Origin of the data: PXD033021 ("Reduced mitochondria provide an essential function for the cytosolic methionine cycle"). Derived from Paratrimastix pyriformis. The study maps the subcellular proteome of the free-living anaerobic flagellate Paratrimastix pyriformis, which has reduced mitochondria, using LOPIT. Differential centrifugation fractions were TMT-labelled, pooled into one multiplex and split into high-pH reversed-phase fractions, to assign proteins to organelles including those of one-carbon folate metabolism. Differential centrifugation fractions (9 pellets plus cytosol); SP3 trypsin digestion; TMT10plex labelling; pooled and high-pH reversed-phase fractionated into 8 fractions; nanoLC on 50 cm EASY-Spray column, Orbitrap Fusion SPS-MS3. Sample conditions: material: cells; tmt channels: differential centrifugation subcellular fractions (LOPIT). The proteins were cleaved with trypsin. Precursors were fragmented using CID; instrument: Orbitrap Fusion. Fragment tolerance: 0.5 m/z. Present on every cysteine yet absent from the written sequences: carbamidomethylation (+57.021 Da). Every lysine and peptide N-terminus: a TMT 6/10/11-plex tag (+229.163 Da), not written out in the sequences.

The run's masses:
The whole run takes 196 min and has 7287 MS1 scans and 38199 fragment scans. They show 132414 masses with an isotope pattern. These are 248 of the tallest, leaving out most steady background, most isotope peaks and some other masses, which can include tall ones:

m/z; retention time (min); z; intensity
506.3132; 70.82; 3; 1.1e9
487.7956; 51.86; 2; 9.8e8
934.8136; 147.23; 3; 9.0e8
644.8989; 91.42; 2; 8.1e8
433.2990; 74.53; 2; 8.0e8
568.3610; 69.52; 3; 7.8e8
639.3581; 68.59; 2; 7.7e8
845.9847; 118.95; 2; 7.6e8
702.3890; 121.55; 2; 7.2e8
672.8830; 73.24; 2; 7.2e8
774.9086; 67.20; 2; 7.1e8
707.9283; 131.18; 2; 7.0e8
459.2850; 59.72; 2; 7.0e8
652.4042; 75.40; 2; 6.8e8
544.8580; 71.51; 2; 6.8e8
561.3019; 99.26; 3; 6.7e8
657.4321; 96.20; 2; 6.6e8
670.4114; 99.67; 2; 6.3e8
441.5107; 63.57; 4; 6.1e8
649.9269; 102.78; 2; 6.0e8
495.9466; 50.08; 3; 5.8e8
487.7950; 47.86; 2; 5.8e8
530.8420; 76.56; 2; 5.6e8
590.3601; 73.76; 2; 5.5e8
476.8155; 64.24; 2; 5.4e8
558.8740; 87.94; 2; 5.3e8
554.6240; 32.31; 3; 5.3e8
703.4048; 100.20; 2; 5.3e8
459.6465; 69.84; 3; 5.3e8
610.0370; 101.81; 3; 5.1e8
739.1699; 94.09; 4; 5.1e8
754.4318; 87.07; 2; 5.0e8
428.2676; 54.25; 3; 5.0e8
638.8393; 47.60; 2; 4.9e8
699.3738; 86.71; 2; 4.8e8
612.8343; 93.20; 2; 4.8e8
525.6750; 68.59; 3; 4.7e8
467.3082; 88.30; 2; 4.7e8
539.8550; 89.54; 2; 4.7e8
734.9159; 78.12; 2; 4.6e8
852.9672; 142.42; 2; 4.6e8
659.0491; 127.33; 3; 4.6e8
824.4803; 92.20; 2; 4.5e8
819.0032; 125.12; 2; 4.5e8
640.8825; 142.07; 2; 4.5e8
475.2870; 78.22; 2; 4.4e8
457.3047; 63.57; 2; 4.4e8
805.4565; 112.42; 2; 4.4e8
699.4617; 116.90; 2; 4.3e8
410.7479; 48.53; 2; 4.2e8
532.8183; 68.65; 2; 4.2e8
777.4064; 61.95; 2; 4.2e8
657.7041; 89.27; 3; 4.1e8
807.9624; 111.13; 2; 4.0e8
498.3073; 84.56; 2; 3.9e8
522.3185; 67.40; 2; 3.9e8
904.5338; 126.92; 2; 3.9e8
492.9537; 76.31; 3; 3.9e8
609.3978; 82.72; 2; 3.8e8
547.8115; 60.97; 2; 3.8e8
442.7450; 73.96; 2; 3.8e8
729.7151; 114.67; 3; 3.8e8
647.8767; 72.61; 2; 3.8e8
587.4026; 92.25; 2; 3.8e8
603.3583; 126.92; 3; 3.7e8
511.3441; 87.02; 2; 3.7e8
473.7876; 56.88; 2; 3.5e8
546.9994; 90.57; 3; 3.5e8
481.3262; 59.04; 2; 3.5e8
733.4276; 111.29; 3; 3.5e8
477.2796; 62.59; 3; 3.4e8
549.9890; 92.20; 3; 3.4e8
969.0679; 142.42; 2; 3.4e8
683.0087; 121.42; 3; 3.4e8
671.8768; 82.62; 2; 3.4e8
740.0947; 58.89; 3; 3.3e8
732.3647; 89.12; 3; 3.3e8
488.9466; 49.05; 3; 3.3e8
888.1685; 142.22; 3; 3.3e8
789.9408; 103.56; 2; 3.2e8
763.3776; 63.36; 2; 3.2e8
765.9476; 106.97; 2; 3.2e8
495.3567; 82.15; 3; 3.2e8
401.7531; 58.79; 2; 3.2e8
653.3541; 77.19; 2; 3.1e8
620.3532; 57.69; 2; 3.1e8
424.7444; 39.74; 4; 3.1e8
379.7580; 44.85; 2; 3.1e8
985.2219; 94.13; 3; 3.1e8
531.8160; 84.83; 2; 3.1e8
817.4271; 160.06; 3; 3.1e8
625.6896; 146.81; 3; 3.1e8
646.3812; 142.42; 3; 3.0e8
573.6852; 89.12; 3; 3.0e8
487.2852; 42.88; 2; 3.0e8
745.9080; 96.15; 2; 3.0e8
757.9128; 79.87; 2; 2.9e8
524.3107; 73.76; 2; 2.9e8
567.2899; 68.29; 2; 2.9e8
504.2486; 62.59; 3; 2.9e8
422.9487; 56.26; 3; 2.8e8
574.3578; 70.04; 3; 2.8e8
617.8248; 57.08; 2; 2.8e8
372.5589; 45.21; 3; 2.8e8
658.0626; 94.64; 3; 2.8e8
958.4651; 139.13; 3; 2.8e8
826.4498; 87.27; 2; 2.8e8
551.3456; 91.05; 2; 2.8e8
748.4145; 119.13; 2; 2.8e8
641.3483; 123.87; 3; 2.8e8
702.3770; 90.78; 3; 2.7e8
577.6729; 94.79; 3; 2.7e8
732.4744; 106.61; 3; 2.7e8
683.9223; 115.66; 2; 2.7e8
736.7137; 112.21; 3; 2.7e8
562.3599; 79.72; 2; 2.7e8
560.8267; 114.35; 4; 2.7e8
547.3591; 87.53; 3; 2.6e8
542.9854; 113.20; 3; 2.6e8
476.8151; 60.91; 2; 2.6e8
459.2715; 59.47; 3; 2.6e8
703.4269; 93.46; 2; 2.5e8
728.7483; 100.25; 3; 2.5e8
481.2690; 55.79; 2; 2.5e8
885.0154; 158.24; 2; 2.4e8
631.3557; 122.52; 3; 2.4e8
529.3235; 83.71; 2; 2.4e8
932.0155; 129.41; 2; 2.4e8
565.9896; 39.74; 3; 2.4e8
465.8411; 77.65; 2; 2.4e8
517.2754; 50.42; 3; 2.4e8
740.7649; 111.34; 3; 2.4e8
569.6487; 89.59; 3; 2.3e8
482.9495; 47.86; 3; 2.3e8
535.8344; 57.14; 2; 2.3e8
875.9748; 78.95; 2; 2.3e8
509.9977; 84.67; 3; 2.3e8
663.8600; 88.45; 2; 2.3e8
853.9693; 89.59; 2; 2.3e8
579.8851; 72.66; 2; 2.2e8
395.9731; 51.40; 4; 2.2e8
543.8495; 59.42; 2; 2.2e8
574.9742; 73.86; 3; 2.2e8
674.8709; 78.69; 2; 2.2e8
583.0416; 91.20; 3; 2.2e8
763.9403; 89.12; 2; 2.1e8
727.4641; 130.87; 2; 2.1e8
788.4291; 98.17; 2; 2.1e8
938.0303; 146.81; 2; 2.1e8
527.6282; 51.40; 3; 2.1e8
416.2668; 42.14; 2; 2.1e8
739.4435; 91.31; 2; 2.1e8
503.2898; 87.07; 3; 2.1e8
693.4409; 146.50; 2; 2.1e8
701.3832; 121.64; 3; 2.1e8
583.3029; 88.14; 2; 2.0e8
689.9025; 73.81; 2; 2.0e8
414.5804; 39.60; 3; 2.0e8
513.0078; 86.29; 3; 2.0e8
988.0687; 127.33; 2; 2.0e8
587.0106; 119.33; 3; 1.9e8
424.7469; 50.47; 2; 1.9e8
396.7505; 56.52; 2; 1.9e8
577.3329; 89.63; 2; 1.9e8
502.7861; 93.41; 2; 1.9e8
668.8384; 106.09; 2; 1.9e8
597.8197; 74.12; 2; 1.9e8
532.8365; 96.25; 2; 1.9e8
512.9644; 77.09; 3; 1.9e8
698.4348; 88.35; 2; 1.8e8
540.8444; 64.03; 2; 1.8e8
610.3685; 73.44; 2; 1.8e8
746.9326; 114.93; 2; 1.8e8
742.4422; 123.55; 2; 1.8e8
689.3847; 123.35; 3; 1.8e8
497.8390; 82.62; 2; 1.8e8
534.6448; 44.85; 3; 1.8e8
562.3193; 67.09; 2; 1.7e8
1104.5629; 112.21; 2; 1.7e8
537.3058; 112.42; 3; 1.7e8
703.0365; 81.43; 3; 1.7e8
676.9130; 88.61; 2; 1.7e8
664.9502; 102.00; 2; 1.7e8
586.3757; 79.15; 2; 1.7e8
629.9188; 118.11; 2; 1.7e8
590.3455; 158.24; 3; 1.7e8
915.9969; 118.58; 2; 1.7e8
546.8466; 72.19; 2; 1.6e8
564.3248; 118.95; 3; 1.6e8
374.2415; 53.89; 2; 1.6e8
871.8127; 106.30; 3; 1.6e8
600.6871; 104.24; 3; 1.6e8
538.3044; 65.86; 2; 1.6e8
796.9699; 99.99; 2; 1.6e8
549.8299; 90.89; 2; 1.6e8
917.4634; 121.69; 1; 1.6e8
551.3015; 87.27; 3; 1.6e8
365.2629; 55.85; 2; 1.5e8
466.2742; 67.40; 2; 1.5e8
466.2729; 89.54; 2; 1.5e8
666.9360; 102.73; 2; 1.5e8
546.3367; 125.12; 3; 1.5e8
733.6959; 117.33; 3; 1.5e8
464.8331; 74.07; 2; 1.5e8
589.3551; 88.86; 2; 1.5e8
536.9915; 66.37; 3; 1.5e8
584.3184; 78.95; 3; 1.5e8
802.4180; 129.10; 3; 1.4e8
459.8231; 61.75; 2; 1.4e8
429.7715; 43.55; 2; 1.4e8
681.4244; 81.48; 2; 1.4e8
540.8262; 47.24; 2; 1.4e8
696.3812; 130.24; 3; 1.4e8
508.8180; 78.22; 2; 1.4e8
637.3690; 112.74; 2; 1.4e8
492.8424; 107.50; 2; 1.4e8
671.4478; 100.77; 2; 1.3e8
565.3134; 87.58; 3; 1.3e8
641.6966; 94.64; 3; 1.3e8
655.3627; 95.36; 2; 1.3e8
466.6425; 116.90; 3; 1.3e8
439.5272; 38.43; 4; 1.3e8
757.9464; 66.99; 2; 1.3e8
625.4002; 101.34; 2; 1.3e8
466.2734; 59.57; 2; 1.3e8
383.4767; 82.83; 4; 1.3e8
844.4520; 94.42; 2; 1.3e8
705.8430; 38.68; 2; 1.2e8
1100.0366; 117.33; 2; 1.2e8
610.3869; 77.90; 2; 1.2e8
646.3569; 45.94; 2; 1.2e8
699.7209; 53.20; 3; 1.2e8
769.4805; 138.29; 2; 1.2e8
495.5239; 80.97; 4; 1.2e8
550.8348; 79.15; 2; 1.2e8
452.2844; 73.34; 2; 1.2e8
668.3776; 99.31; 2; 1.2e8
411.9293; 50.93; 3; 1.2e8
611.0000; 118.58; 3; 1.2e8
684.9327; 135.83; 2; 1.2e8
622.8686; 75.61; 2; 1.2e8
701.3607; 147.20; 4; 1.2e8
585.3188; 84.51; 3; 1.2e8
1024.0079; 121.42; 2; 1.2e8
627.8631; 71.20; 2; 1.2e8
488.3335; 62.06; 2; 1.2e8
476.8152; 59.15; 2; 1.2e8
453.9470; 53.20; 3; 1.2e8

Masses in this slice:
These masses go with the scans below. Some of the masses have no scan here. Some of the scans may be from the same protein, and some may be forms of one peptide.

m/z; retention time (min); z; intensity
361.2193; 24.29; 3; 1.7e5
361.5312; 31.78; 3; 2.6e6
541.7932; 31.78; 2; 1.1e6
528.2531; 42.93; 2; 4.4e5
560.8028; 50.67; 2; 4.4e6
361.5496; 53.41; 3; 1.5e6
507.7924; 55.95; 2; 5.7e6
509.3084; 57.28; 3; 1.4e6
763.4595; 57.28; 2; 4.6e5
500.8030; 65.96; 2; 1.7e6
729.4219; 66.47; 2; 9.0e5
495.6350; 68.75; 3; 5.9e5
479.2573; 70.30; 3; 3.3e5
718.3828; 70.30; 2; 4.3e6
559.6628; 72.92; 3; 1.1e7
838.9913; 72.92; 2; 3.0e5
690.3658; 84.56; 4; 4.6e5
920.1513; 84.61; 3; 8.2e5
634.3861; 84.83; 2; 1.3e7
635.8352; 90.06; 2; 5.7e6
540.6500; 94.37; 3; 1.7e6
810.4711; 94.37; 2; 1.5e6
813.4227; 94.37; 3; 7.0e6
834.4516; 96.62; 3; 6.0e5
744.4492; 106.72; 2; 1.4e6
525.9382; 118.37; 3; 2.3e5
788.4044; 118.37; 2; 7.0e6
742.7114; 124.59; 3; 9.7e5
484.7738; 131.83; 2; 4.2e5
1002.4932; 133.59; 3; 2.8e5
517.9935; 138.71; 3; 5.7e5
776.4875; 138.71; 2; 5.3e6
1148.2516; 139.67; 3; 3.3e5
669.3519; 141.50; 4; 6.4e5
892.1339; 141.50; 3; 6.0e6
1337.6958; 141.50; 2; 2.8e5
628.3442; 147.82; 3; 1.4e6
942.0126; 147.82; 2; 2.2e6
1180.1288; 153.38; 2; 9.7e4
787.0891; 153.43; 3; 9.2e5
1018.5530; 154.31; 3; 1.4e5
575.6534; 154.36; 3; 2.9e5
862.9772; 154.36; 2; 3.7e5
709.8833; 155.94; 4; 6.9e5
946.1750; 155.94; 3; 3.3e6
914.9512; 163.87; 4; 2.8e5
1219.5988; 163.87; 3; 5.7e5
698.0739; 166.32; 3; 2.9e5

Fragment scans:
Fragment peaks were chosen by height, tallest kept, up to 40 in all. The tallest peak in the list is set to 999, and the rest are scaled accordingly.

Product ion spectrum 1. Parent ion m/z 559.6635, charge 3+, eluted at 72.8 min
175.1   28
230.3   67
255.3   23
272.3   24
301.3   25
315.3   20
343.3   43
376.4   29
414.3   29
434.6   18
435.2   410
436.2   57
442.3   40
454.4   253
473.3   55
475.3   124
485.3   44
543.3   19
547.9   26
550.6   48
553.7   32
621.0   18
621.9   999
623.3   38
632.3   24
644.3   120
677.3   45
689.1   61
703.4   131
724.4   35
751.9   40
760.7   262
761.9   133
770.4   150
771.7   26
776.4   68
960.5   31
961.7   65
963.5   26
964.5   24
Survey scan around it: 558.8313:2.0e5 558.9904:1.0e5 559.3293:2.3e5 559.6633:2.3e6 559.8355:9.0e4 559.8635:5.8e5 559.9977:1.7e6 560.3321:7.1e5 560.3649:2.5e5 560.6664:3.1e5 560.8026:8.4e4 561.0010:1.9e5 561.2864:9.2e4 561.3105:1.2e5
Possible peptides:
1. ALAAVDKDYPR | 99%
What each peak is: 621.9 (b8++), 435.2 (y3+), 454.4 (y5++), 770.4 (b6+), 703.4 (b9++), 689.1 (y10++), 436.2 (y3+ iso1), 485.3 (b3+), 751.9 (b10++), 414.3 (b2+), 175.1 (y1+), 301.3 (b1+), 632.3 (y9++), 272.3 (y2+)

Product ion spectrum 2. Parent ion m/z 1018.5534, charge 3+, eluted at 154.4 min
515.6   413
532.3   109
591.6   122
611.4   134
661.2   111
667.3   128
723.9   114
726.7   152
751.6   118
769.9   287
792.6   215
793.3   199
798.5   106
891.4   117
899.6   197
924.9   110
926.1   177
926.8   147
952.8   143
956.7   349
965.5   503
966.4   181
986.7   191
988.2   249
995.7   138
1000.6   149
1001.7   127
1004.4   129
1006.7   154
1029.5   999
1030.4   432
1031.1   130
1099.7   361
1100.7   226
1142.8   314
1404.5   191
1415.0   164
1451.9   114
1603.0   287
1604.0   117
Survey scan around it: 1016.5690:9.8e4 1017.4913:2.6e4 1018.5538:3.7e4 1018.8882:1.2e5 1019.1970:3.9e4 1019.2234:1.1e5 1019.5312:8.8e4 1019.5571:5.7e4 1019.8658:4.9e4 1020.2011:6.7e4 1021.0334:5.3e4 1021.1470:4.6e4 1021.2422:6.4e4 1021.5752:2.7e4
Possible peptides:
1. QFPGLTIIGEESTPVILPPSSEPM[Oxidation]LR | 90%
What each peak is: 1029.5 (y9+), 1030.4 (y9+ iso1), 515.6 (y9++), 1099.7 (b8+), 956.7 (b16++), 1142.8 (y10+), 1603.0 (b13+), 1100.7 (b8+ iso1), 793.3 (b13-H2O++), 986.7 (b7+), 1415.0 (b11+), 726.7 (y13++), 1004.4 (b17-H2O++), 751.6 (b12++), 1604.0 (b13+ iso1), 891.4 (b15-H2O++), 1451.9 (y13+), 661.2 (y5+), 532.3 (y4+)

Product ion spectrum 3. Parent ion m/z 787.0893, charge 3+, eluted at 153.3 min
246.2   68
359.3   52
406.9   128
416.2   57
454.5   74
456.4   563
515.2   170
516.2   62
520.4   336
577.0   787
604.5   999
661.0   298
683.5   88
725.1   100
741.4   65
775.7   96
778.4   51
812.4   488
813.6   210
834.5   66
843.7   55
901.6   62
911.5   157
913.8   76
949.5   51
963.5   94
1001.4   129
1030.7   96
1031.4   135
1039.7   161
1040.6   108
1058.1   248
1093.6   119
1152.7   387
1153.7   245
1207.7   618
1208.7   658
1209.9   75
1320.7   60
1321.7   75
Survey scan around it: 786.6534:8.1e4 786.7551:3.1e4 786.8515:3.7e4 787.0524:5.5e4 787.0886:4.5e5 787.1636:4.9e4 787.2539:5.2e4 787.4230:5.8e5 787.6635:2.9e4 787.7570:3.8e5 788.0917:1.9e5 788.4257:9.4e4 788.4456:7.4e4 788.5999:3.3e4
Possible peptides:
1. ADVPAEVQLPFEQFEAIAR | 99%
What each peak is: 604.5 (y10++), 577.0 (b9++), 1207.7 (y10+), 456.4 (b7++), 812.4 (b6+), 1152.7 (b9+), 520.4 (b8++), 661.0 (y11++), 1153.7 (b9+ iso1), 813.6 (b6+ iso1), 1039.7 (b8+), 911.5 (b7+), 1001.4 (b16++), 406.9 (b6++), 1040.6 (b8+ iso1), 725.1 (y12++), 963.5 (y8+), 683.5 (b5+), 246.2 (y2+), 834.5 (y7+), 1320.7 (y11+), 416.2 (b2+), 359.3 (y3+)

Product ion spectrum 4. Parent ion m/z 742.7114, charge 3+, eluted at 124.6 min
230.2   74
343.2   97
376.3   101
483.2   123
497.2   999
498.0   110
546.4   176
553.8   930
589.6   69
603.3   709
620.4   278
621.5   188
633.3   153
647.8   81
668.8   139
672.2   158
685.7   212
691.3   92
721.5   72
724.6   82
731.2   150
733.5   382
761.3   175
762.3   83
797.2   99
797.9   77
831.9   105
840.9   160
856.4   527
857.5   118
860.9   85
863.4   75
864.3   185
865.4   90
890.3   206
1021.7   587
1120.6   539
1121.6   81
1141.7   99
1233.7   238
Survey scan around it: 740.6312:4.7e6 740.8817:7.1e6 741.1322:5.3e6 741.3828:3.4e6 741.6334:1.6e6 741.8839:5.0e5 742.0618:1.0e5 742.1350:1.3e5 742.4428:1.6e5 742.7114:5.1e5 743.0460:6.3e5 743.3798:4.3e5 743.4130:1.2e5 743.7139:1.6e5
Possible peptides:
1. SPEEALHLVMEQSWANR | 99%
What each peak is: 497.2 (b7++), 553.8 (b8++), 603.3 (b9++), 1021.7 (y8+), 1120.6 (y9+), 856.4 (b6+), 733.5 (b11++), 1233.7 (y10+), 685.7 (y11++), 890.3 (y7+), 546.4 (y4+), 761.3 (y6+), 840.9 (b13++), 672.2 (b4+), 633.3 (y5+), 668.8 (b10++), 857.5 (b6+ iso1), 831.9 (b13-H2O++), 343.2 (y3-NH3+), 762.3 (y6+ iso1), 724.6 (b11-H2O++), 1121.6 (y9+ iso1), 797.9 (b12++)

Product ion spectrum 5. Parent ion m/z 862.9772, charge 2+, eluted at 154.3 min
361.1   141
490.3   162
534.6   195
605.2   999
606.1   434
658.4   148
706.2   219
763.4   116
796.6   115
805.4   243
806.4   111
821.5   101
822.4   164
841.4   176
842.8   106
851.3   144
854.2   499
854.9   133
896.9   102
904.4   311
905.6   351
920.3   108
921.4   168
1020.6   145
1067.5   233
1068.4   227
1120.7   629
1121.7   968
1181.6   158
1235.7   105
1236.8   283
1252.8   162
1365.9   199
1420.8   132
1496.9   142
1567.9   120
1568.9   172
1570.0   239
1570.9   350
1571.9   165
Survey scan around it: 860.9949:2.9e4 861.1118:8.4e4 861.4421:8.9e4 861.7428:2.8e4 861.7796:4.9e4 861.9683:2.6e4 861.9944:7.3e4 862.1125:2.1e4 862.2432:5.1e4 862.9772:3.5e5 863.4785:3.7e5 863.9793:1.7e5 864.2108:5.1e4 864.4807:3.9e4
Possible peptides:
1. MEDTVVYLASVLR | 99%
What each peak is: 605.2 (b3+), 1120.7 (y10+), 854.2 (p-H2O++), 606.1 (b3+ iso1), 904.4 (b6+), 805.4 (b5+), 1067.5 (b7+), 706.2 (b4+), 490.3 (b2+), 658.4 (y6+), 361.1 (b1+), 806.4 (b5+ iso1), 1235.7 (y11+), 821.5 (y7+)

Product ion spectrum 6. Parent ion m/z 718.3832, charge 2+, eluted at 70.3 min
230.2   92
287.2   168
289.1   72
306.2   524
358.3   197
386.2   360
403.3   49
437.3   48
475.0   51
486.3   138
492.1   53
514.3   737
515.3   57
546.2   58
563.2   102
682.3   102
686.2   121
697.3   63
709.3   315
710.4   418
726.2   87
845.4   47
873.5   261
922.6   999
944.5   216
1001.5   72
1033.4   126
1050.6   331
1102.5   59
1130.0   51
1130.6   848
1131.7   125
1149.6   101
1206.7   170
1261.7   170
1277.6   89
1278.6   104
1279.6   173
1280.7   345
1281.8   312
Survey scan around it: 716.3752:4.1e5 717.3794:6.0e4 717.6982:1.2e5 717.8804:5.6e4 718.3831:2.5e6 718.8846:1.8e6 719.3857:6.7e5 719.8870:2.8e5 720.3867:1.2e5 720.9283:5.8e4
Possible peptides:
1. GVQPVYAGEMR | 99%
What each peak is: 922.6 (y8+), 1130.6 (b9+), 514.3 (b3+), 306.2 (y2+), 710.4 (b5+), 386.2 (b2+), 1050.6 (y9+), 709.3 (p-H2O++), 873.5 (b6+), 944.5 (b7+), 358.3 (a2+), 1261.7 (b10+), 287.2 (b1+), 486.3 (a3+), 1033.4 (y9-NH3+), 1131.7 (b9+ iso1), 563.2 (y5+), 1149.6 (y10+), 726.2 (y6+), 1001.5 (b8+), 289.1 (y2-NH3+), 1102.5 (a9+), 546.2 (y5-NH3+), 515.3 (b3+ iso1), 492.1 (y4+), 475.0 (y4-NH3+), 845.4 (a6+)

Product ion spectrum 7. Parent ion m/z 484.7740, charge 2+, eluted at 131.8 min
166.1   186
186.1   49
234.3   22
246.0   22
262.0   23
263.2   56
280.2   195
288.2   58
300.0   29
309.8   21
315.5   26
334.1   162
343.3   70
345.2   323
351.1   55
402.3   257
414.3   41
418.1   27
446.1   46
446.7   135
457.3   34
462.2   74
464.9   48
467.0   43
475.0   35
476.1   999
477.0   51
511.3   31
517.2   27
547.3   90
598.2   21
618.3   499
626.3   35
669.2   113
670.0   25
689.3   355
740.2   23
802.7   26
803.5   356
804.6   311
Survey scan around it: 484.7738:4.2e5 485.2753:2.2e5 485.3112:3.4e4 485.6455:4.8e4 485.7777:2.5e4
Possible peptides:
1. IFGAANF | 98%
What each peak is: 476.1 (p-H2O++), 618.3 (b4+), 803.5 (b6+), 689.3 (b5+), 280.2 (y2+), 166.1 (y1+), 334.1 (y3-NH3+), 547.3 (b3+), 343.3 (b1+), 263.2 (y2-NH3+), 351.1 (y3+), 626.3 (y6+)

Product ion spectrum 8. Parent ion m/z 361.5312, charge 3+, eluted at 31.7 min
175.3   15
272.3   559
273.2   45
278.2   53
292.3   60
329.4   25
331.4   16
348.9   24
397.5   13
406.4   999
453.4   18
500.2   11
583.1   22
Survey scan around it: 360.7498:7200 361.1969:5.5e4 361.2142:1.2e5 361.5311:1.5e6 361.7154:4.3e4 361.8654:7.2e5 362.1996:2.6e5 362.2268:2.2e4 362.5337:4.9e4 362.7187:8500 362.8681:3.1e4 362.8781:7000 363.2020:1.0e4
Possible peptides:
1. ESHLDPR | 98%
What each peak is: 406.4 (b5++), 272.3 (y2+), 292.3 (b3++), 348.9 (b4++), 583.1 (b3+), 500.2 (y4+)

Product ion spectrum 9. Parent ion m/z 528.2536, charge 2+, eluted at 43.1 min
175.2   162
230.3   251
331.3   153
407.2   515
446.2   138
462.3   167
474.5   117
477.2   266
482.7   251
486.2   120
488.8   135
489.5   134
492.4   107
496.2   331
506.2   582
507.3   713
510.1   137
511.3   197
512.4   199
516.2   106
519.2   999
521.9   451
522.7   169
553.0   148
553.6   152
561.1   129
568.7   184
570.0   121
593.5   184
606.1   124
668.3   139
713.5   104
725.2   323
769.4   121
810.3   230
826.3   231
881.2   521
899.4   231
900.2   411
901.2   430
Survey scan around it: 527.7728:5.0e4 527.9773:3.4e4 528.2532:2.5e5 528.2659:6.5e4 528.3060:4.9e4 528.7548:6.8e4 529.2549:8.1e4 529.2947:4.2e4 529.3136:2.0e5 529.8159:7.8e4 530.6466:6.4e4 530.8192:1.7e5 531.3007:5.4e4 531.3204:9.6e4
Possible peptides:
1. TMMCGAR | 95%
What each peak is: 519.2 (p-H2O++), 881.2 (b6+), 725.2 (y6+), 810.3 (b5+), 593.5 (b3+), 462.3 (b2+), 175.2 (y1+), 331.3 (b1+), 446.2 (y4-NH3+)

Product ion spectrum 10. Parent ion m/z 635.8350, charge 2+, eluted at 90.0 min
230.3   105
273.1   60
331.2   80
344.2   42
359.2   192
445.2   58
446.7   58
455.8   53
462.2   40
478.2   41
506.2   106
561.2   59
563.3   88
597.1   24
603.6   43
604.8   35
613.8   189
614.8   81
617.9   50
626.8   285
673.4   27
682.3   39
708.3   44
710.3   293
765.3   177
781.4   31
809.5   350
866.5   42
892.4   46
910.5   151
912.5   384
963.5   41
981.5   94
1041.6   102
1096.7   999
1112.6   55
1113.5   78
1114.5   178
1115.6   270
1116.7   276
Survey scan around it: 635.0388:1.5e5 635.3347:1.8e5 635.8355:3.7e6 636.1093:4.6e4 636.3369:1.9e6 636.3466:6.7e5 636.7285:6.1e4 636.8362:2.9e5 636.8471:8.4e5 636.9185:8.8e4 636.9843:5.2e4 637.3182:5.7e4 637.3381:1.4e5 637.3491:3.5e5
Possible peptides:
1. EFGFVTADR | 99%
What each peak is: 912.5 (y8+), 809.5 (b5+), 710.3 (b4+), 626.8 (p-H2O++), 359.2 (b1+), 765.3 (y7+), 910.5 (b6+), 506.2 (b2+), 981.5 (b7+), 563.3 (b3+), 331.2 (a1+), 273.1 (y2-NH3+), 561.2 (y5+), 445.2 (y4-NH3+), 892.4 (b6-H2O+), 708.3 (y6+), 344.2 (y3-NH3+), 963.5 (b7-H2O+), 478.2 (a2+), 462.2 (y4+), 682.3 (a4+), 781.4 (a5+)

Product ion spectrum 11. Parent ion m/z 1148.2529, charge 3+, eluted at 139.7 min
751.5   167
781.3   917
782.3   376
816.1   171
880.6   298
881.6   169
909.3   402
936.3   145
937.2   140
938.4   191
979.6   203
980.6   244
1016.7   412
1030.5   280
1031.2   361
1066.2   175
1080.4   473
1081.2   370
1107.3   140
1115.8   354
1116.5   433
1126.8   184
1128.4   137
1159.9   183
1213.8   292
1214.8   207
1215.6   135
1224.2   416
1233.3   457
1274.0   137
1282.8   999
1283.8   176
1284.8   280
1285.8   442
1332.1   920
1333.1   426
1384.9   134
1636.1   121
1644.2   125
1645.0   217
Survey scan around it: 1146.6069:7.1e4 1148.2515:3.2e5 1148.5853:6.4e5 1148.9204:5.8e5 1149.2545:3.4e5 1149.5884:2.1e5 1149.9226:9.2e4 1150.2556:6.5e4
Possible peptides:
1. SWNYRPGPQGEEGEGWVASFVVPPEALVR | 90%
What each peak is: 1332.1 (y25++ or b22++), 781.3 (y7+), 1080.4 (b17++), 909.3 (b14++), 782.3 (y7+ iso1), 1115.8 (b18++), 880.6 (y8+), 1213.8 (y11+), 1030.5 (b16++), 1284.8 (y12+), 1214.8 (y11+ iso1), 979.6 (y9+), 1126.8 (y10+), 816.1 (b12++), 881.6 (y8+ iso1), 751.5 (b11++), 936.3 (b5+)

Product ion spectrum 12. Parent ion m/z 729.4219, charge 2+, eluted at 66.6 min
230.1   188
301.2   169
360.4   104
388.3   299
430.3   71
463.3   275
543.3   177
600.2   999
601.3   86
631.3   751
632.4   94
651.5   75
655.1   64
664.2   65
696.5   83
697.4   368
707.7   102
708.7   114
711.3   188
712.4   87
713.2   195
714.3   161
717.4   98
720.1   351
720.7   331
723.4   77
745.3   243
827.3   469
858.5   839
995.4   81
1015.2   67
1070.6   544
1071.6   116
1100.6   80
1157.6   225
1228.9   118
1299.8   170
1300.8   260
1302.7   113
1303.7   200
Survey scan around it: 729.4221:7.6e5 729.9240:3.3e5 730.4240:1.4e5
Possible peptides:
1. ASPDINPASK | 99%
What each peak is: 600.2 (b4+), 858.5 (y6+), 631.3 (y4+), 1070.6 (y8+), 827.3 (b6+), 720.1 (p-H2O++), 388.3 (b2+), 463.3 (y2+), 745.3 (y5+), 1157.6 (y9+), 301.2 (b1+), 1071.6 (y8+ iso1), 632.4 (y4+ iso1), 601.3 (b4+ iso1), 995.4 (b8+)

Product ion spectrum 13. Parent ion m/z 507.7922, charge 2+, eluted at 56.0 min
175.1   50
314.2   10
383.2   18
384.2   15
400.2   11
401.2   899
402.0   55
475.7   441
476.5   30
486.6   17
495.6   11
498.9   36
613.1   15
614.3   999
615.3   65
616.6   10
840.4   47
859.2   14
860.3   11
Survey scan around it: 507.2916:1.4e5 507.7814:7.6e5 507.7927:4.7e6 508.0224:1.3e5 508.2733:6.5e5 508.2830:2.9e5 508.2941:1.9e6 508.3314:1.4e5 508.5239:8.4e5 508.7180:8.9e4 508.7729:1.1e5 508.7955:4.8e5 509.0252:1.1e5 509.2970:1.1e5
Possible peptides:
1. GLVDPER | 98%
What each peak is: 614.3 (b4+), 401.2 (y3+), 402.0 (y3+ iso1), 175.1 (y1+), 840.4 (b6+), 498.9 (p-H2O++)

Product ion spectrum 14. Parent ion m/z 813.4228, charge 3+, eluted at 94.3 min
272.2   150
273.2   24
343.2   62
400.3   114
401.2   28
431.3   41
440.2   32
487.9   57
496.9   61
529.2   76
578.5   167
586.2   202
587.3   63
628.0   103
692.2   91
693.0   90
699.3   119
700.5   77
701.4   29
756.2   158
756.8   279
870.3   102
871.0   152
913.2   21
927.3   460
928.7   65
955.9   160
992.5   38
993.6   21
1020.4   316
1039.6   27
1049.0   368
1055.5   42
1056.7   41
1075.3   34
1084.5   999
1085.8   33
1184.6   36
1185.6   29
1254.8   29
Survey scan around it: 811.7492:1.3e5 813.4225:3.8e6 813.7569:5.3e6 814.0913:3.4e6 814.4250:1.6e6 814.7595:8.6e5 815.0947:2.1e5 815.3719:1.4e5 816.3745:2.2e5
Possible peptides:
1. HPQADTLYVEQIDLGEGAPR | 99%
What each peak is: 1084.5 (b18++), 927.3 (y9+ or b14++), 1020.4 (b16++), 756.8 (b11++), 586.2 (y6+), 578.5 (b8++), 955.9 (b15++), 272.2 (y2+), 699.3 (y7+), 400.3 (y4+), 628.0 (b9++), 870.3 (b13++), 692.2 (b10++), 529.2 (y5+), 587.3 (y6+ iso1), 343.2 (y3+), 496.9 (b7++), 1055.5 (y10+), 992.5 (b7+), 1184.6 (y11+), 440.2 (b6++), 1185.6 (y11+ iso1), 1254.8 (b9+), 401.2 (y4+ iso1), 1039.6 (b17-H2O++), 993.6 (b7+ iso1)

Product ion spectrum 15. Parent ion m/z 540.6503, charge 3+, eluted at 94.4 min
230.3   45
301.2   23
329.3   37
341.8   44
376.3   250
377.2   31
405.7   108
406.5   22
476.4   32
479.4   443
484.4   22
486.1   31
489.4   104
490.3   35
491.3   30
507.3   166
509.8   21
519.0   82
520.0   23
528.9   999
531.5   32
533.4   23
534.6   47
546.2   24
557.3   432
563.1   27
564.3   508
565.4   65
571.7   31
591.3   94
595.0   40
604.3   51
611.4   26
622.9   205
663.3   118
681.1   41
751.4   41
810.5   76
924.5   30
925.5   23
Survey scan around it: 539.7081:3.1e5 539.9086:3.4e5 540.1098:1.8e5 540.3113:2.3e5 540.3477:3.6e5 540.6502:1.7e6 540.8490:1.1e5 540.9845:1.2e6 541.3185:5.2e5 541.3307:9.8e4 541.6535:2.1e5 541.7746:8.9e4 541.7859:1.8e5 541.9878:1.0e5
Possible peptides:
1. AAAPAAQFVGMK | 99%
What each peak is: 528.9 (b9++), 564.3 (y3+), 479.4 (b8++), 557.3 (b10++), 376.3 (y1+), 622.9 (b11++), 507.3 (y2+), 663.3 (y4+), 405.7 (b7++ or y5++), 489.4 (y2-H2O+), 565.4 (y3+ iso1), 341.8 (b6++), 377.2 (y1+ iso1), 611.4 (b5+), 301.2 (b1+)

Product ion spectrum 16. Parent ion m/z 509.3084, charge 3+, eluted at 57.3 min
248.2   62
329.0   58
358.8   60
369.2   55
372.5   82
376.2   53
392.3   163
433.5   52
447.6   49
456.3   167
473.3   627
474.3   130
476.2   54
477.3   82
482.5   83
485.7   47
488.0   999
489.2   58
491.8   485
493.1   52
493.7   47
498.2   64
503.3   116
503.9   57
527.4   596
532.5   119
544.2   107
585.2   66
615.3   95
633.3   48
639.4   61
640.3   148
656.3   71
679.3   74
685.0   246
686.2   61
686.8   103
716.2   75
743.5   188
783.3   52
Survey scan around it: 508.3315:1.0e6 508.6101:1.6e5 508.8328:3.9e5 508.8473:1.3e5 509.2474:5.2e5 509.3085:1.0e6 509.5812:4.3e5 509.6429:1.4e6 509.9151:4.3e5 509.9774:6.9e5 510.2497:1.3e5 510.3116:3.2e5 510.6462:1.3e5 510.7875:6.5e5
Possible peptides:
1. AAAAAASPAAAPK | 99%
What each peak is: 473.3 (y2+), 527.4 (b11++), 491.8 (b10++), 743.5 (b7+), 456.3 (b9++), 392.3 (y6++), 474.3 (y2+ iso1), 503.3 (p-H2O+++), 544.2 (y3+), 615.3 (y4+), 372.5 (b7++), 656.3 (b6+), 585.2 (b5+), 376.2 (y1+), 783.3 (y6+)

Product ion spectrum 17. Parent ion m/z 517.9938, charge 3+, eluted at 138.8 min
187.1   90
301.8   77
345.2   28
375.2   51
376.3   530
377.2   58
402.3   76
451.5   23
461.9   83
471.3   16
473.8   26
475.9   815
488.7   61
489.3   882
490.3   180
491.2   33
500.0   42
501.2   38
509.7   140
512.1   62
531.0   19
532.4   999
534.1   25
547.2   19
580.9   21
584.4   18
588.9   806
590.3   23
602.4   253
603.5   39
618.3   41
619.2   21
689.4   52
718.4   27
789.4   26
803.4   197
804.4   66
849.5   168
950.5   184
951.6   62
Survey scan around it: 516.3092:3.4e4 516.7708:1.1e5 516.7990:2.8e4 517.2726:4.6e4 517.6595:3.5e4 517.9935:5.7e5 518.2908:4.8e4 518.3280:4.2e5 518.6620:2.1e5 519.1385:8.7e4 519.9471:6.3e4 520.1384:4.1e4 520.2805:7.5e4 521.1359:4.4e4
Against scan 7, the neutral mass is about 583.43 Da heavier. The peaks in common include scan 7's b4+, b5+ and b6+.
Possible peptides:
1. IFGAANFILK | 99%
What each peak is: 532.4 (b8++), 489.3 (y2+), 475.9 (b7++), 588.9 (b9++), 376.3 (y1+), 602.4 (y3+), 803.4 (b6+), 950.5 (b7+), 301.8 (y3++), 402.3 (b6++), 804.4 (b6+ iso1), 951.6 (b7+ iso1), 377.2 (y1+ iso1), 689.4 (b5+), 375.2 (y4++), 618.3 (b4+), 603.5 (y3+ iso1), 345.2 (b5++), 619.2 (b4+ iso1)

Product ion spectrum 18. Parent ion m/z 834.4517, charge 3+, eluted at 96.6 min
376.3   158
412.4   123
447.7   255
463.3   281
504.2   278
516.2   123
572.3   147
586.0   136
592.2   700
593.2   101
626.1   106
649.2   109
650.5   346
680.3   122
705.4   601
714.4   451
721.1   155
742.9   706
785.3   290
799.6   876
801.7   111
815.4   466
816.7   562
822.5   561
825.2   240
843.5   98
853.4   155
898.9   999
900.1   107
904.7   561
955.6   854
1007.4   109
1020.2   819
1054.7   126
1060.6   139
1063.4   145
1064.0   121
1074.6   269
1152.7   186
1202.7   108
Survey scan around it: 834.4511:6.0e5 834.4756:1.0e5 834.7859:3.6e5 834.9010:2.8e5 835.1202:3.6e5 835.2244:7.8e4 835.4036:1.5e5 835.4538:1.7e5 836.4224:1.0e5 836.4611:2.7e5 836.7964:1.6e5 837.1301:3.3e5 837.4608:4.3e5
Possible peptides:
1. GGNVHEALYEQGLAQIESK | 99%
What each peak is: 898.9 (b15++), 799.6 (b13++), 955.6 (b16++), 1020.2 (b17++), 742.9 (b12++), 592.2 (y3+), 705.4 (y4+), 904.7 (y14++), 815.4 (y5-H2O+), 714.4 (b11++), 650.5 (b10++), 463.3 (y2+), 504.2 (b8++), 1074.6 (y8+), 447.7 (b7++), 376.3 (y1+), 1063.4 (b18++), 586.0 (b9++), 1054.7 (b18-H2O++), 412.4 (b6++), 649.2 (y15+++), 1007.4 (b8+), 1202.7 (y9+), 593.2 (y3+ iso1)

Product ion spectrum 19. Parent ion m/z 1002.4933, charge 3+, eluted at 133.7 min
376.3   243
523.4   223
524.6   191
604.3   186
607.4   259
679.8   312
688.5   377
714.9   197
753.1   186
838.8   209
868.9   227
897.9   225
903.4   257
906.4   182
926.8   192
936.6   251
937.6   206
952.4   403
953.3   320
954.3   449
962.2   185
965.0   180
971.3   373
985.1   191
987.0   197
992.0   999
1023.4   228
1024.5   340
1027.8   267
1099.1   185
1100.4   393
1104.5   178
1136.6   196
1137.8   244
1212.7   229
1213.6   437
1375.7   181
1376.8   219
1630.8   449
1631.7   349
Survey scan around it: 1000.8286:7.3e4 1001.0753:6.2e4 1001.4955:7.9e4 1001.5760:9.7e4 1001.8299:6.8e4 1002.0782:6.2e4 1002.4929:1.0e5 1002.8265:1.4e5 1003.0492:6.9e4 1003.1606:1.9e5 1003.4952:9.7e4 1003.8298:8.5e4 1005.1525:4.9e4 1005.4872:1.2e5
Possible peptides:
1. NQM[Oxidation]ADFFIESSDPAAIANGEEFK | 90%
What each peak is: 992.0 (b16++), 954.3 (y16++), 1630.8 (b12+), 952.4 (y6+ or b6+), 688.5 (y11++), 1631.7 (b12+ iso1), 1027.8 (y17++ or b17++), 376.3 (y1+), 1212.7 (b8+), 1023.4 (y7+), 897.9 (y15++), 523.4 (y2+), 714.9 (b10++), 1136.6 (y8+), 926.8 (b15-H2O++), 604.3 (y9++), 1375.7 (y11+), 1104.5 (b19-H2O++ or b19-NH3++)

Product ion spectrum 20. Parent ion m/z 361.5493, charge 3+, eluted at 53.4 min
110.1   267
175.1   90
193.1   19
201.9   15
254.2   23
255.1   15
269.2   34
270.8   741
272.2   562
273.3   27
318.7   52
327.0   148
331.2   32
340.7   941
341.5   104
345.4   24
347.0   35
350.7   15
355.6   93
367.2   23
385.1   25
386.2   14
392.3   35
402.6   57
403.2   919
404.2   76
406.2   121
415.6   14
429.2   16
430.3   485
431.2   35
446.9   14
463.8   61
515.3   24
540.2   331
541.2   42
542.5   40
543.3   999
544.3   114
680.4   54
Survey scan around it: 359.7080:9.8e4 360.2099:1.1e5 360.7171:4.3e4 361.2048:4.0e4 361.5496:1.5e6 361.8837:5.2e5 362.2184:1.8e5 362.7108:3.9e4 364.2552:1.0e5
Possible peptides:
1. TVLHMPR | 99%
What each peak is: 543.3 (b3+), 340.7 (b4++), 403.2 (y3+), 270.8 (y4++), 272.2 (y2+), 430.3 (b2+), 540.2 (y4+), 110.1 (imm. H), 327.0 (y5++), 406.2 (b5++), 544.3 (b3+ iso1), 355.6 (p-H2O+++), 175.1 (y1+), 404.2 (y3+ iso1), 680.4 (b4+), 541.2 (y4+ iso1), 431.2 (b2+ iso1), 331.2 (b1+), 385.1 (y3-H2O+), 515.3 (a3+), 254.2 (y2-H2O+)

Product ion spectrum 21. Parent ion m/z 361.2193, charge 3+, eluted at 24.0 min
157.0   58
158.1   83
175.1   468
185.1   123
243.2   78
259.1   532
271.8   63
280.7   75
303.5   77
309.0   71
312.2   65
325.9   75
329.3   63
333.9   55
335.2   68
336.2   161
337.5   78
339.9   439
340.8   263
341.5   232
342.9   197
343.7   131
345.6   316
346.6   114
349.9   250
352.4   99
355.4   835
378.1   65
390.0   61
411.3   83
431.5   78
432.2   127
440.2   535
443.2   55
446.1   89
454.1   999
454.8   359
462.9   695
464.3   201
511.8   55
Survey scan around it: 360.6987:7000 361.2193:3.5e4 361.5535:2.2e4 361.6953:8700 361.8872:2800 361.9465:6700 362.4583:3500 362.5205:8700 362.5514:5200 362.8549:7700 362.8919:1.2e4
Possible peptides:
1. VRGEVHR | 70%
What each peak is: 454.1 (b6++), 355.4 (p-H2O+++), 175.1 (y1+), 336.2 (b4++), 411.3 (y3+), 158.1 (y1-NH3+), 312.2 (y2+), 329.3 (b1+)

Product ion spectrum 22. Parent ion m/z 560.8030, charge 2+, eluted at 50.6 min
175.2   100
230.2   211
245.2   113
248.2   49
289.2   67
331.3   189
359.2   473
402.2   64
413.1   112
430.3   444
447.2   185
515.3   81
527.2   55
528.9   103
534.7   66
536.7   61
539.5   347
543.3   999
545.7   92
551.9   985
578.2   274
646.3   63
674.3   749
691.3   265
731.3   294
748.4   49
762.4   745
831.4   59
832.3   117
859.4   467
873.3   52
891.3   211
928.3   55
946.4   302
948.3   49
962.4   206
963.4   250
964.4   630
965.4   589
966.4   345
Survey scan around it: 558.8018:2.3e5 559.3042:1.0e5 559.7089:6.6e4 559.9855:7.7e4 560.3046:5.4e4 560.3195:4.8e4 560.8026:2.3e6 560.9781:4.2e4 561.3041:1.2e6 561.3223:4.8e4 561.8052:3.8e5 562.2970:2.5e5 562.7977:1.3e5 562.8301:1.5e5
Possible peptides:
1. EALMGQSR | 99%
What each peak is: 543.3 (b3+), 551.9 (p-H2O++), 674.3 (b4+), 762.4 (y7+), 359.2 (b1+), 859.4 (b6+), 430.3 (b2+), 946.4 (b7+), 731.3 (b5+), 578.2 (y5+), 691.3 (y6+), 331.3 (a1+), 447.2 (y4+), 413.1 (b2-NH3+), 175.2 (y1+), 515.3 (a3+), 402.2 (a2+), 646.3 (a4+), 831.4 (a6+), 928.3 (b7-H2O+)

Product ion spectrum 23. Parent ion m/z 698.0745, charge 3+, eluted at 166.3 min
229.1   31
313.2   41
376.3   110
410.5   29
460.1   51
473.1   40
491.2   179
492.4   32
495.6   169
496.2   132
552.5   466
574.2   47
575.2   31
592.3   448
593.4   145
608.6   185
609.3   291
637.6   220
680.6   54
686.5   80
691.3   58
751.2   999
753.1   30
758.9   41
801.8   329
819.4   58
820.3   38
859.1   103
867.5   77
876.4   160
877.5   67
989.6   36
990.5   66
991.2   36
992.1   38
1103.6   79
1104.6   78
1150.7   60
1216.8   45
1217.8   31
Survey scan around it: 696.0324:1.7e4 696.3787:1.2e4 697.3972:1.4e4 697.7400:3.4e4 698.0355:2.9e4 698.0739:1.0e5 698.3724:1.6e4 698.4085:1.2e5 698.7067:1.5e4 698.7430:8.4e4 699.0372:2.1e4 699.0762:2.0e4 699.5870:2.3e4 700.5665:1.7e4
Possible peptides:
1. TFEQLAAIIGQVTDK | 99%
What each peak is: 751.2 (b12++), 552.5 (b8++), 592.3 (y3+), 801.8 (b13++), 609.3 (b9++), 637.6 (b10++), 491.2 (y2+), 876.4 (y6+), 593.4 (y3+ iso1), 496.2 (b7++), 376.3 (y1+), 859.1 (b14++), 1103.6 (b8+), 877.5 (y6+ iso1), 990.5 (b7+), 819.4 (y5+), 691.3 (y4+), 574.2 (y3-H2O+), 820.3 (y5+ iso1), 989.6 (y7+), 492.4 (y2+ iso1)

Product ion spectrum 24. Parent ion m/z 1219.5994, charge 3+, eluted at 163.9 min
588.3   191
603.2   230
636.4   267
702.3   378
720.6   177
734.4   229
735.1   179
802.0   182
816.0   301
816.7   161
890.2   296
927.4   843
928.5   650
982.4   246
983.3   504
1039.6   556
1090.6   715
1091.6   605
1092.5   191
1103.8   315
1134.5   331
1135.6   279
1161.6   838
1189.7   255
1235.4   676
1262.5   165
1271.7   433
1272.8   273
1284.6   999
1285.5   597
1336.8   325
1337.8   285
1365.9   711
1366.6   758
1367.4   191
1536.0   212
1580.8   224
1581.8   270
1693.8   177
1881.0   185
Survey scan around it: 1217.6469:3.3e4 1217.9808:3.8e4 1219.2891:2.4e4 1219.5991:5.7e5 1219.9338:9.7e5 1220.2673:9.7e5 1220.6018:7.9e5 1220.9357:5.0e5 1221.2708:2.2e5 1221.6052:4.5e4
Possible peptides:
1. PFEVPGYDHPVYFGEIEDFVYPIEGGGELR | 90%
What each peak is: 1284.6 (b20++), 927.4 (y9+), 1090.6 (y10+), 1365.9 (b21++), 1091.6 (y10+ iso1), 1271.7 (b9+), 702.3 (b4+), 1134.5 (b8+), 1336.8 (y12+), 1103.8 (b17++), 816.0 (b12++), 1337.8 (y12+ iso1), 1135.6 (b8+ iso1), 1272.8 (b9+ iso1), 1581.8 (y14+ iso1), 636.4 (b9++), 1189.7 (y11+), 982.4 (b15++), 603.2 (b3+), 734.4 (b11++), 1580.8 (y14+), 588.3 (y6+), 1693.8 (y15+), 1262.5 (y22++)

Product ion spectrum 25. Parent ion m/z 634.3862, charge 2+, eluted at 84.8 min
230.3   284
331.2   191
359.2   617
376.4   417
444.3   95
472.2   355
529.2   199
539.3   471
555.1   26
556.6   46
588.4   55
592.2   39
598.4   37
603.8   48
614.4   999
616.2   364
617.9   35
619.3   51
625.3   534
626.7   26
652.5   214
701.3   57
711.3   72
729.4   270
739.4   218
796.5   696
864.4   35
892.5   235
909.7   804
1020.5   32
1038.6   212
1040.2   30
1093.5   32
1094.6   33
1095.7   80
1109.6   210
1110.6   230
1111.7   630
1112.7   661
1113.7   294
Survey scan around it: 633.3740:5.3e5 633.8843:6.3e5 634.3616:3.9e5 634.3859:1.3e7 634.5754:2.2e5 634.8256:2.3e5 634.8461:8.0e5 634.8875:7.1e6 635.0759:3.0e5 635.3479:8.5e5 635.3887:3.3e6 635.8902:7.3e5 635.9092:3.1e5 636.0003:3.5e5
Possible peptides:
1. ELGSLYK | 99%
What each peak is: 909.7 (y6+), 796.5 (y5+), 359.2 (b1+), 625.3 (p-H2O++), 539.3 (y2+), 376.4 (y1+), 616.2 (b4+), 472.2 (b2+), 729.4 (b5+), 892.5 (b6+), 739.4 (y4+), 652.5 (y3+), 529.2 (b3+), 331.2 (a1+), 444.3 (a2+), 711.3 (b5-H2O+), 701.3 (a5+), 588.4 (a4+), 598.4 (b4-H2O+), 864.4 (a6+)

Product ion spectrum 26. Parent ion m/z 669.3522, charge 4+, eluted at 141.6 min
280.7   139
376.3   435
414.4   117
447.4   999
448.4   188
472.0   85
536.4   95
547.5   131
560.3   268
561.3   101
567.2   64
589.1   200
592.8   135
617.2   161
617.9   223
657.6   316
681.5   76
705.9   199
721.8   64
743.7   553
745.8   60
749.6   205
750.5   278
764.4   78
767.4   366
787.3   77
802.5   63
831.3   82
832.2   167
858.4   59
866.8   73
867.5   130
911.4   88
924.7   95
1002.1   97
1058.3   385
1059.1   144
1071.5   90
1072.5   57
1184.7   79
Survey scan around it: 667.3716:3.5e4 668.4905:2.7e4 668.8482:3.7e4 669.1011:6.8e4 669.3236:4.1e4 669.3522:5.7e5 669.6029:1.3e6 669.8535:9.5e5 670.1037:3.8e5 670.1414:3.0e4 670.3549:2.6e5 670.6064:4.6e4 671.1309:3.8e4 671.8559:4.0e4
Possible peptides:
1. ELYEFCLEQGYADPGLIAK | 99%
What each peak is: 447.4 (y2+), 376.3 (y1+), 1058.3 (b16++), 657.6 (b8++), 560.3 (y3+), 617.9 (y10++), 589.1 (y9++), 448.4 (y2+ iso1), 280.7 (y3++), 592.8 (b7++), 414.4 (y6++), 561.3 (y3+ iso1), 924.7 (b13++ or y7-H2O+), 536.4 (b6++), 1071.5 (b6+), 911.4 (b5+), 472.0 (y7++), 831.3 (b11++), 1184.7 (b7+), 764.4 (b4+), 681.5 (y11++), 866.8 (b12++), 721.8 (b9++), 802.5 (y13++), 745.8 (y12++), 1072.5 (b6+ iso1)

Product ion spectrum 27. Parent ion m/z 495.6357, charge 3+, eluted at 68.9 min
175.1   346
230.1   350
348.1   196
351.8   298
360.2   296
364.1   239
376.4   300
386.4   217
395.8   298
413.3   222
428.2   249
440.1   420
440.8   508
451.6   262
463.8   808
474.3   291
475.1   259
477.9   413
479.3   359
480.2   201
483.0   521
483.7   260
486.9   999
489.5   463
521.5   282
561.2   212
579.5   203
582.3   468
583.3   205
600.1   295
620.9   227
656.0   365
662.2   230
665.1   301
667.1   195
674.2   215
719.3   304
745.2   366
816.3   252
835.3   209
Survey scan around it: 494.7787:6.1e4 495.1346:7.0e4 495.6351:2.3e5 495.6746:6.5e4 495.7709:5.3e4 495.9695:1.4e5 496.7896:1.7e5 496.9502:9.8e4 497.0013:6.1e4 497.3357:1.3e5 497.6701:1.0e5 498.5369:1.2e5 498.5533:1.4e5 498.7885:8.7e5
Possible peptides:
1. GVPVLAGPHGPVR | 99%
What each peak is: 582.3 (b4+), 489.5 (p-H2O+++), 656.0 (b12++), 175.1 (y1+), 719.3 (y7+), 395.8 (y8++), 360.2 (y7++), 600.1 (y12++), 428.2 (y4+), 662.2 (y6+), 386.4 (b2+), 583.3 (b4+ iso1)

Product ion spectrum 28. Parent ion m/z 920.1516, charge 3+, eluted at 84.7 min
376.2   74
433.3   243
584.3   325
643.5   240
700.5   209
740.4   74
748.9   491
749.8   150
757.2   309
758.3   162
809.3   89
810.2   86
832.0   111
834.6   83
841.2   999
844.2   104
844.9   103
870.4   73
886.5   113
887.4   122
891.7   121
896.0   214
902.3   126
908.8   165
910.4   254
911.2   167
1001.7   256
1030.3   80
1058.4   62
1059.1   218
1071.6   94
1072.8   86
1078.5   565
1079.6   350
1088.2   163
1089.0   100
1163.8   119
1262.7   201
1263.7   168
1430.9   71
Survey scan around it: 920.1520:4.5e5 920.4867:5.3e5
Possible peptides:
1. PQEPQTPAPSPAQEGQEGGPLGK | 99%
What each peak is: 841.2 (y15++), 1078.5 (b8+), 748.9 (y13++), 1079.6 (b8+ iso1), 584.3 (b3+), 1001.7 (b17++), 910.4 (b6+), 433.3 (y2+), 643.5 (y4+), 700.5 (y5+), 1262.7 (b10+), 1263.7 (b10+ iso1), 911.2 (b6+ iso1), 1088.2 (y20++), 1163.8 (b21++), 886.5 (y7+), 832.0 (y15-H2O++), 844.2 (b14++), 1071.6 (y9+), 809.3 (b5+), 376.2 (y1+), 1058.4 (b19++)

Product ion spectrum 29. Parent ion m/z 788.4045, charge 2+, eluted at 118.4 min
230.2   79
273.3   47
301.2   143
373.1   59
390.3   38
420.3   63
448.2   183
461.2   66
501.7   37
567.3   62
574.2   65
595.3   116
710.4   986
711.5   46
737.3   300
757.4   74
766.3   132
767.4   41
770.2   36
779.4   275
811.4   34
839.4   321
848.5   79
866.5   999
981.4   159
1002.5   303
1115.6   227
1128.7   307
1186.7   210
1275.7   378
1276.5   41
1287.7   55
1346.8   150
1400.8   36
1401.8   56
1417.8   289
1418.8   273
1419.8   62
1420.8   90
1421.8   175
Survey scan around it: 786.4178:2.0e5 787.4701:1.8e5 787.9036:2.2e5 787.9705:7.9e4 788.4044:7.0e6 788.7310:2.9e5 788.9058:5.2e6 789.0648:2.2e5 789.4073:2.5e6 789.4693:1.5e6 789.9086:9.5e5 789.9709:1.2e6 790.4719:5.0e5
Possible peptides:
1. AFFDEYLATGGR | 99%
What each peak is: 866.5 (y8+), 710.4 (b4+), 1275.7 (y11+), 839.4 (b5+), 1128.7 (y10+), 1002.5 (b6+), 737.3 (y7+), 779.4 (p-H2O++), 1115.6 (b7+), 1186.7 (b8+), 448.2 (b2+), 981.4 (y9+), 301.2 (b1+), 595.3 (b3+), 848.5 (y8-H2O+), 461.2 (y5+), 574.2 (y6+), 420.3 (a2+), 567.3 (a3+), 373.1 (y4-NH3+), 1401.8 (b11+), 1287.7 (b9+), 273.3 (a1+), 711.5 (b4+ iso1), 1276.5 (y11+ iso1), 390.3 (y4+), 811.4 (a5+)

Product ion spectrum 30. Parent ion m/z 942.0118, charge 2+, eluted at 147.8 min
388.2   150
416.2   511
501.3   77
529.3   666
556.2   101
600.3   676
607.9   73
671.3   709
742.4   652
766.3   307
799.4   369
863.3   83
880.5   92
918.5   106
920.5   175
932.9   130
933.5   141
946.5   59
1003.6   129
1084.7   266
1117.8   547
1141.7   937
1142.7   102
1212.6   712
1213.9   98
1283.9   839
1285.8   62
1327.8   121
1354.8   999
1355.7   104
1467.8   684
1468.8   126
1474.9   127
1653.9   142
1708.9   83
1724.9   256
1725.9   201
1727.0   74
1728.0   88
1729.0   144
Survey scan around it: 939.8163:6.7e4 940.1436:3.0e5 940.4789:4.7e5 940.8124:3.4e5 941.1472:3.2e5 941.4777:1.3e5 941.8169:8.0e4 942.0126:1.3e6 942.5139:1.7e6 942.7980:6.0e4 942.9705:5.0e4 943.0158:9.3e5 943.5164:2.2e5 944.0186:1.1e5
Possible peptides:
1. WLAAAGFGNPIFYAR | 99%
What each peak is: 1354.8 (y13+), 1141.7 (y10+), 1283.9 (y12+), 1212.6 (y11+), 671.3 (b4+), 1467.8 (y14+), 600.3 (b3+), 529.3 (b2+), 742.4 (b5+), 1117.8 (b9+), 416.2 (b1+), 799.4 (b6+), 766.3 (y6+), 1084.7 (y9+), 920.5 (y8-NH3+), 388.2 (a1+), 932.9 (p-H2O++), 1003.6 (b8+), 1474.9 (b12+), 1468.8 (y14+ iso1), 1327.8 (b11+), 918.5 (a7+), 1355.7 (y13+ iso1), 1142.7 (y10+ iso1), 556.2 (y4+), 880.5 (y7+), 1708.9 (b14+), 501.3 (a2+), 607.9 (b10++), 946.5 (b7+)

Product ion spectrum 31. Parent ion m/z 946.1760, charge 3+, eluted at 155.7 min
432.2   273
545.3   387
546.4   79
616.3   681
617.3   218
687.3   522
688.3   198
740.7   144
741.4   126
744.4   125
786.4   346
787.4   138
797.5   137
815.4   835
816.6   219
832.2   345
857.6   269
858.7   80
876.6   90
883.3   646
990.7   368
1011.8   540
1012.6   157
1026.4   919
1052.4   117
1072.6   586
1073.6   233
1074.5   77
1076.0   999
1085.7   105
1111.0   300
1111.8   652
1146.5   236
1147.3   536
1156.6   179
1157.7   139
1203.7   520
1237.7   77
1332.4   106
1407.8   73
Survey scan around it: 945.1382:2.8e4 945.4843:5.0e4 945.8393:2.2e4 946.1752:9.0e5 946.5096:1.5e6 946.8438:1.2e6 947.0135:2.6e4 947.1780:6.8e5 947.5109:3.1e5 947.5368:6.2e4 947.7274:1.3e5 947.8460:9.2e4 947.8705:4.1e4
Possible peptides:
1. LAAASTAPCPPDVTVADLAVAALQER | 90%
What each peak is: 1076.0 (b20++), 1026.4 (b19++), 815.4 (b7+), 616.3 (y5+), 883.3 (y17++), 1072.6 (b9+), 1011.8 (y19++), 687.3 (y6+), 545.3 (y4+), 990.7 (b18++), 786.4 (y7+), 832.2 (b15-H2O++), 1111.0 (b21++), 432.2 (y3+), 857.6 (y8+), 1146.5 (b22++), 1073.6 (b9+ iso1), 816.6 (b7+ iso1), 617.3 (y5+ iso1), 688.3 (y6+ iso1), 1156.6 (y11+), 740.7 (b13++), 1157.7 (y11+ iso1), 787.4 (y7+ iso1), 797.5 (b7-H2O+), 744.4 (b6+), 1085.7 (y10+), 876.6 (b16++), 858.7 (y8+ iso1), 546.4 (y4+ iso1), 1237.7 (y12-H2O+)

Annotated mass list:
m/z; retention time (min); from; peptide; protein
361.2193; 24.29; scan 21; VRGEVHR (uncertain); Uncharacterized protein (A0ABQ8UKK4), if the peptide is right
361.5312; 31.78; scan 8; ESHLDPR; valine--tRNA ligase (A0ABQ8UM49)
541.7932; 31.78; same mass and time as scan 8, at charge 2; ESHLDPR; valine--tRNA ligase (A0ABQ8UM49)
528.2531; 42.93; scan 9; TMMCGAR; Uncharacterized protein (A0ABQ8UKK4)
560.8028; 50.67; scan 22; EALMGQSR; valine--tRNA ligase (A0ABQ8UM49)
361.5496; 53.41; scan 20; TVLHMPR; Uncharacterized protein (A0ABQ8UKK4)
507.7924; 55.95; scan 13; GLVDPER; valine--tRNA ligase (A0ABQ8UM49)
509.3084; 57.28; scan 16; AAAAAASPAAAPK; valine--tRNA ligase (A0ABQ8UM49)
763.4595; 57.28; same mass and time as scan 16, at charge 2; AAAAAASPAAAPK; valine--tRNA ligase (A0ABQ8UM49)
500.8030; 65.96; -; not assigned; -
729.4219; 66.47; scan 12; ASPDINPASK; Uncharacterized protein (A0ABQ8UPX5)
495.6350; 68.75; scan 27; GVPVLAGPHGPVR; valine--tRNA ligase (A0ABQ8UM49)
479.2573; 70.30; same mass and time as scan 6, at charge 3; GVQPVYAGEMR; Uncharacterized protein (A0ABQ8UKK4)
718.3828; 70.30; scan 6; GVQPVYAGEMR; Uncharacterized protein (A0ABQ8UKK4)
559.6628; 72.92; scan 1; ALAAVDKDYPR; valine--tRNA ligase (A0ABQ8UM49)
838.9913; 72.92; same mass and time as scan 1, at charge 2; ALAAVDKDYPR; valine--tRNA ligase (A0ABQ8UM49)
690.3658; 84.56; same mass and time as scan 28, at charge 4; PQEPQTPAPSPAQEGQEGGPLGK; valine--tRNA ligase (A0ABQ8UM49)
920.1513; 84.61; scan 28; PQEPQTPAPSPAQEGQEGGPLGK; valine--tRNA ligase (A0ABQ8UM49)
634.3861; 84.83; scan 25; ELGSLYK; valine--tRNA ligase (A0ABQ8UM49)
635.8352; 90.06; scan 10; EFGFVTADR; Uncharacterized protein (A0ABQ8UKK4)
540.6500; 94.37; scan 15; AAAPAAQFVGMK; valine--tRNA ligase (A0ABQ8UM49)
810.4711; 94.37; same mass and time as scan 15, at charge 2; AAAPAAQFVGMK; valine--tRNA ligase (A0ABQ8UM49)
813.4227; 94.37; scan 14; HPQADTLYVEQIDLGEGAPR; valine--tRNA ligase (A0ABQ8UM49)
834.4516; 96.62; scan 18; GGNVHEALYEQGLAQIESK; Uncharacterized protein (A0ABQ8UPX5)
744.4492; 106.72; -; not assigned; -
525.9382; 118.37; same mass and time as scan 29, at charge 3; AFFDEYLATGGR; Uncharacterized protein (A0ABQ8UQI1)
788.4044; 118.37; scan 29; AFFDEYLATGGR; Uncharacterized protein (A0ABQ8UQI1)
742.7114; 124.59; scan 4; SPEEALHLVMEQSWANR; Uncharacterized protein (A0ABQ8UKK4)
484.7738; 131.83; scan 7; IFGAANF; valine--tRNA ligase (A0ABQ8UM49)
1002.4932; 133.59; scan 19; NQM[Oxidation]ADFFIESSDPAAIANGEEFK; valine--tRNA ligase (A0ABQ8UM49)
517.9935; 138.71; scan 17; IFGAANFILK; valine--tRNA ligase (A0ABQ8UM49)
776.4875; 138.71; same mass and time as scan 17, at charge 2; IFGAANFILK; valine--tRNA ligase (A0ABQ8UM49)
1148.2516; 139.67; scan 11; SWNYRPGPQGEEGEGWVASFVVPPEALVR; Uncharacterized protein (A0ABQ8UKK4)
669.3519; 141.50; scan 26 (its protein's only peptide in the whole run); ELYEFCLEQGYADPGLIAK; G10 protein (A0ABQ8UCG4) (rests on one peptide)
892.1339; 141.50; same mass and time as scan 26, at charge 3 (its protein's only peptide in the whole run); ELYEFCLEQGYADPGLIAK; G10 protein (A0ABQ8UCG4) (rests on one peptide)
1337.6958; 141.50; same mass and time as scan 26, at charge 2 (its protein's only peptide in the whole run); ELYEFCLEQGYADPGLIAK; G10 protein (A0ABQ8UCG4) (rests on one peptide)
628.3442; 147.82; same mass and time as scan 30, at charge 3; WLAAAGFGNPIFYAR; Uncharacterized protein (A0ABQ8UQI1)
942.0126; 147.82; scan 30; WLAAAGFGNPIFYAR; Uncharacterized protein (A0ABQ8UQI1)
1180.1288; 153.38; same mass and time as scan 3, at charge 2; ADVPAEVQLPFEQFEAIAR; Uncharacterized protein (A0ABQ8UKK4)
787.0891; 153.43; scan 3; ADVPAEVQLPFEQFEAIAR; Uncharacterized protein (A0ABQ8UKK4)
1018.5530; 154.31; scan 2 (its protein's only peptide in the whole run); QFPGLTIIGEESTPVILPPSSEPM[Oxidation]LR; 3'(2'),5'-bisphosphate nucleotidase (A0ABQ8UJY9) (rests on one peptide)
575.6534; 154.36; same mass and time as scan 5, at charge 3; MEDTVVYLASVLR; valine--tRNA ligase (A0ABQ8UM49)
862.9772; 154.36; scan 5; MEDTVVYLASVLR; valine--tRNA ligase (A0ABQ8UM49)
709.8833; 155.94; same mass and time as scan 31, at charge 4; LAAASTAPCPPDVTVADLAVAALQER; valine--tRNA ligase (A0ABQ8UM49)
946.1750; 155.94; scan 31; LAAASTAPCPPDVTVADLAVAALQER; valine--tRNA ligase (A0ABQ8UM49)
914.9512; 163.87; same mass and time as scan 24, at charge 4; PFEVPGYDHPVYFGEIEDFVYPIEGGGELR; valine--tRNA ligase (A0ABQ8UM49)
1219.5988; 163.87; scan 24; PFEVPGYDHPVYFGEIEDFVYPIEGGGELR; valine--tRNA ligase (A0ABQ8UM49)
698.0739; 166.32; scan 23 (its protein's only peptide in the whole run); TFEQLAAIIGQVTDK; Endonuclease 4 (A0ABQ8UDG4) (rests on one peptide)

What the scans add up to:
- Scans 1, 5, 7, 8, 13, 14, 15, 16, 17, 19, 22, 24, 25, 27, 28 and 31: 16 peptides of valine--tRNA ligase (PAPYR_5117, A0ABQ8UM49). These scans cover residues 5-27, 227-256, 358-369, 641-647, 652-662, 714-723, 907-937, 949-962, 964-976, 1021-1046, 1132-1144, 1166-1185 and 1293-1305 of its 1315 residues.
- Scans 3, 4, 6, 9, 10, 11 and 20: 7 peptides of Uncharacterized protein (PAPYR_4138, A0ABQ8UKK4). These scans cover residues 70-76, 246-273, 291-319, 330-336, 1108-1124 and 1174-1184 of its 1290 residues. Scan 21 may belong here too.
- Scans 12 and 18: 2 peptides of Uncharacterized protein (PAPYR_2241, A0ABQ8UPX5). These scans cover residues 583-592 and 689-707 of its 1271 residues.
- Scans 29 and 30: 2 peptides of Uncharacterized protein (PAPYR_3698, A0ABQ8UQI1). These scans cover residues 295-306 and 374-388 of its 430 residues.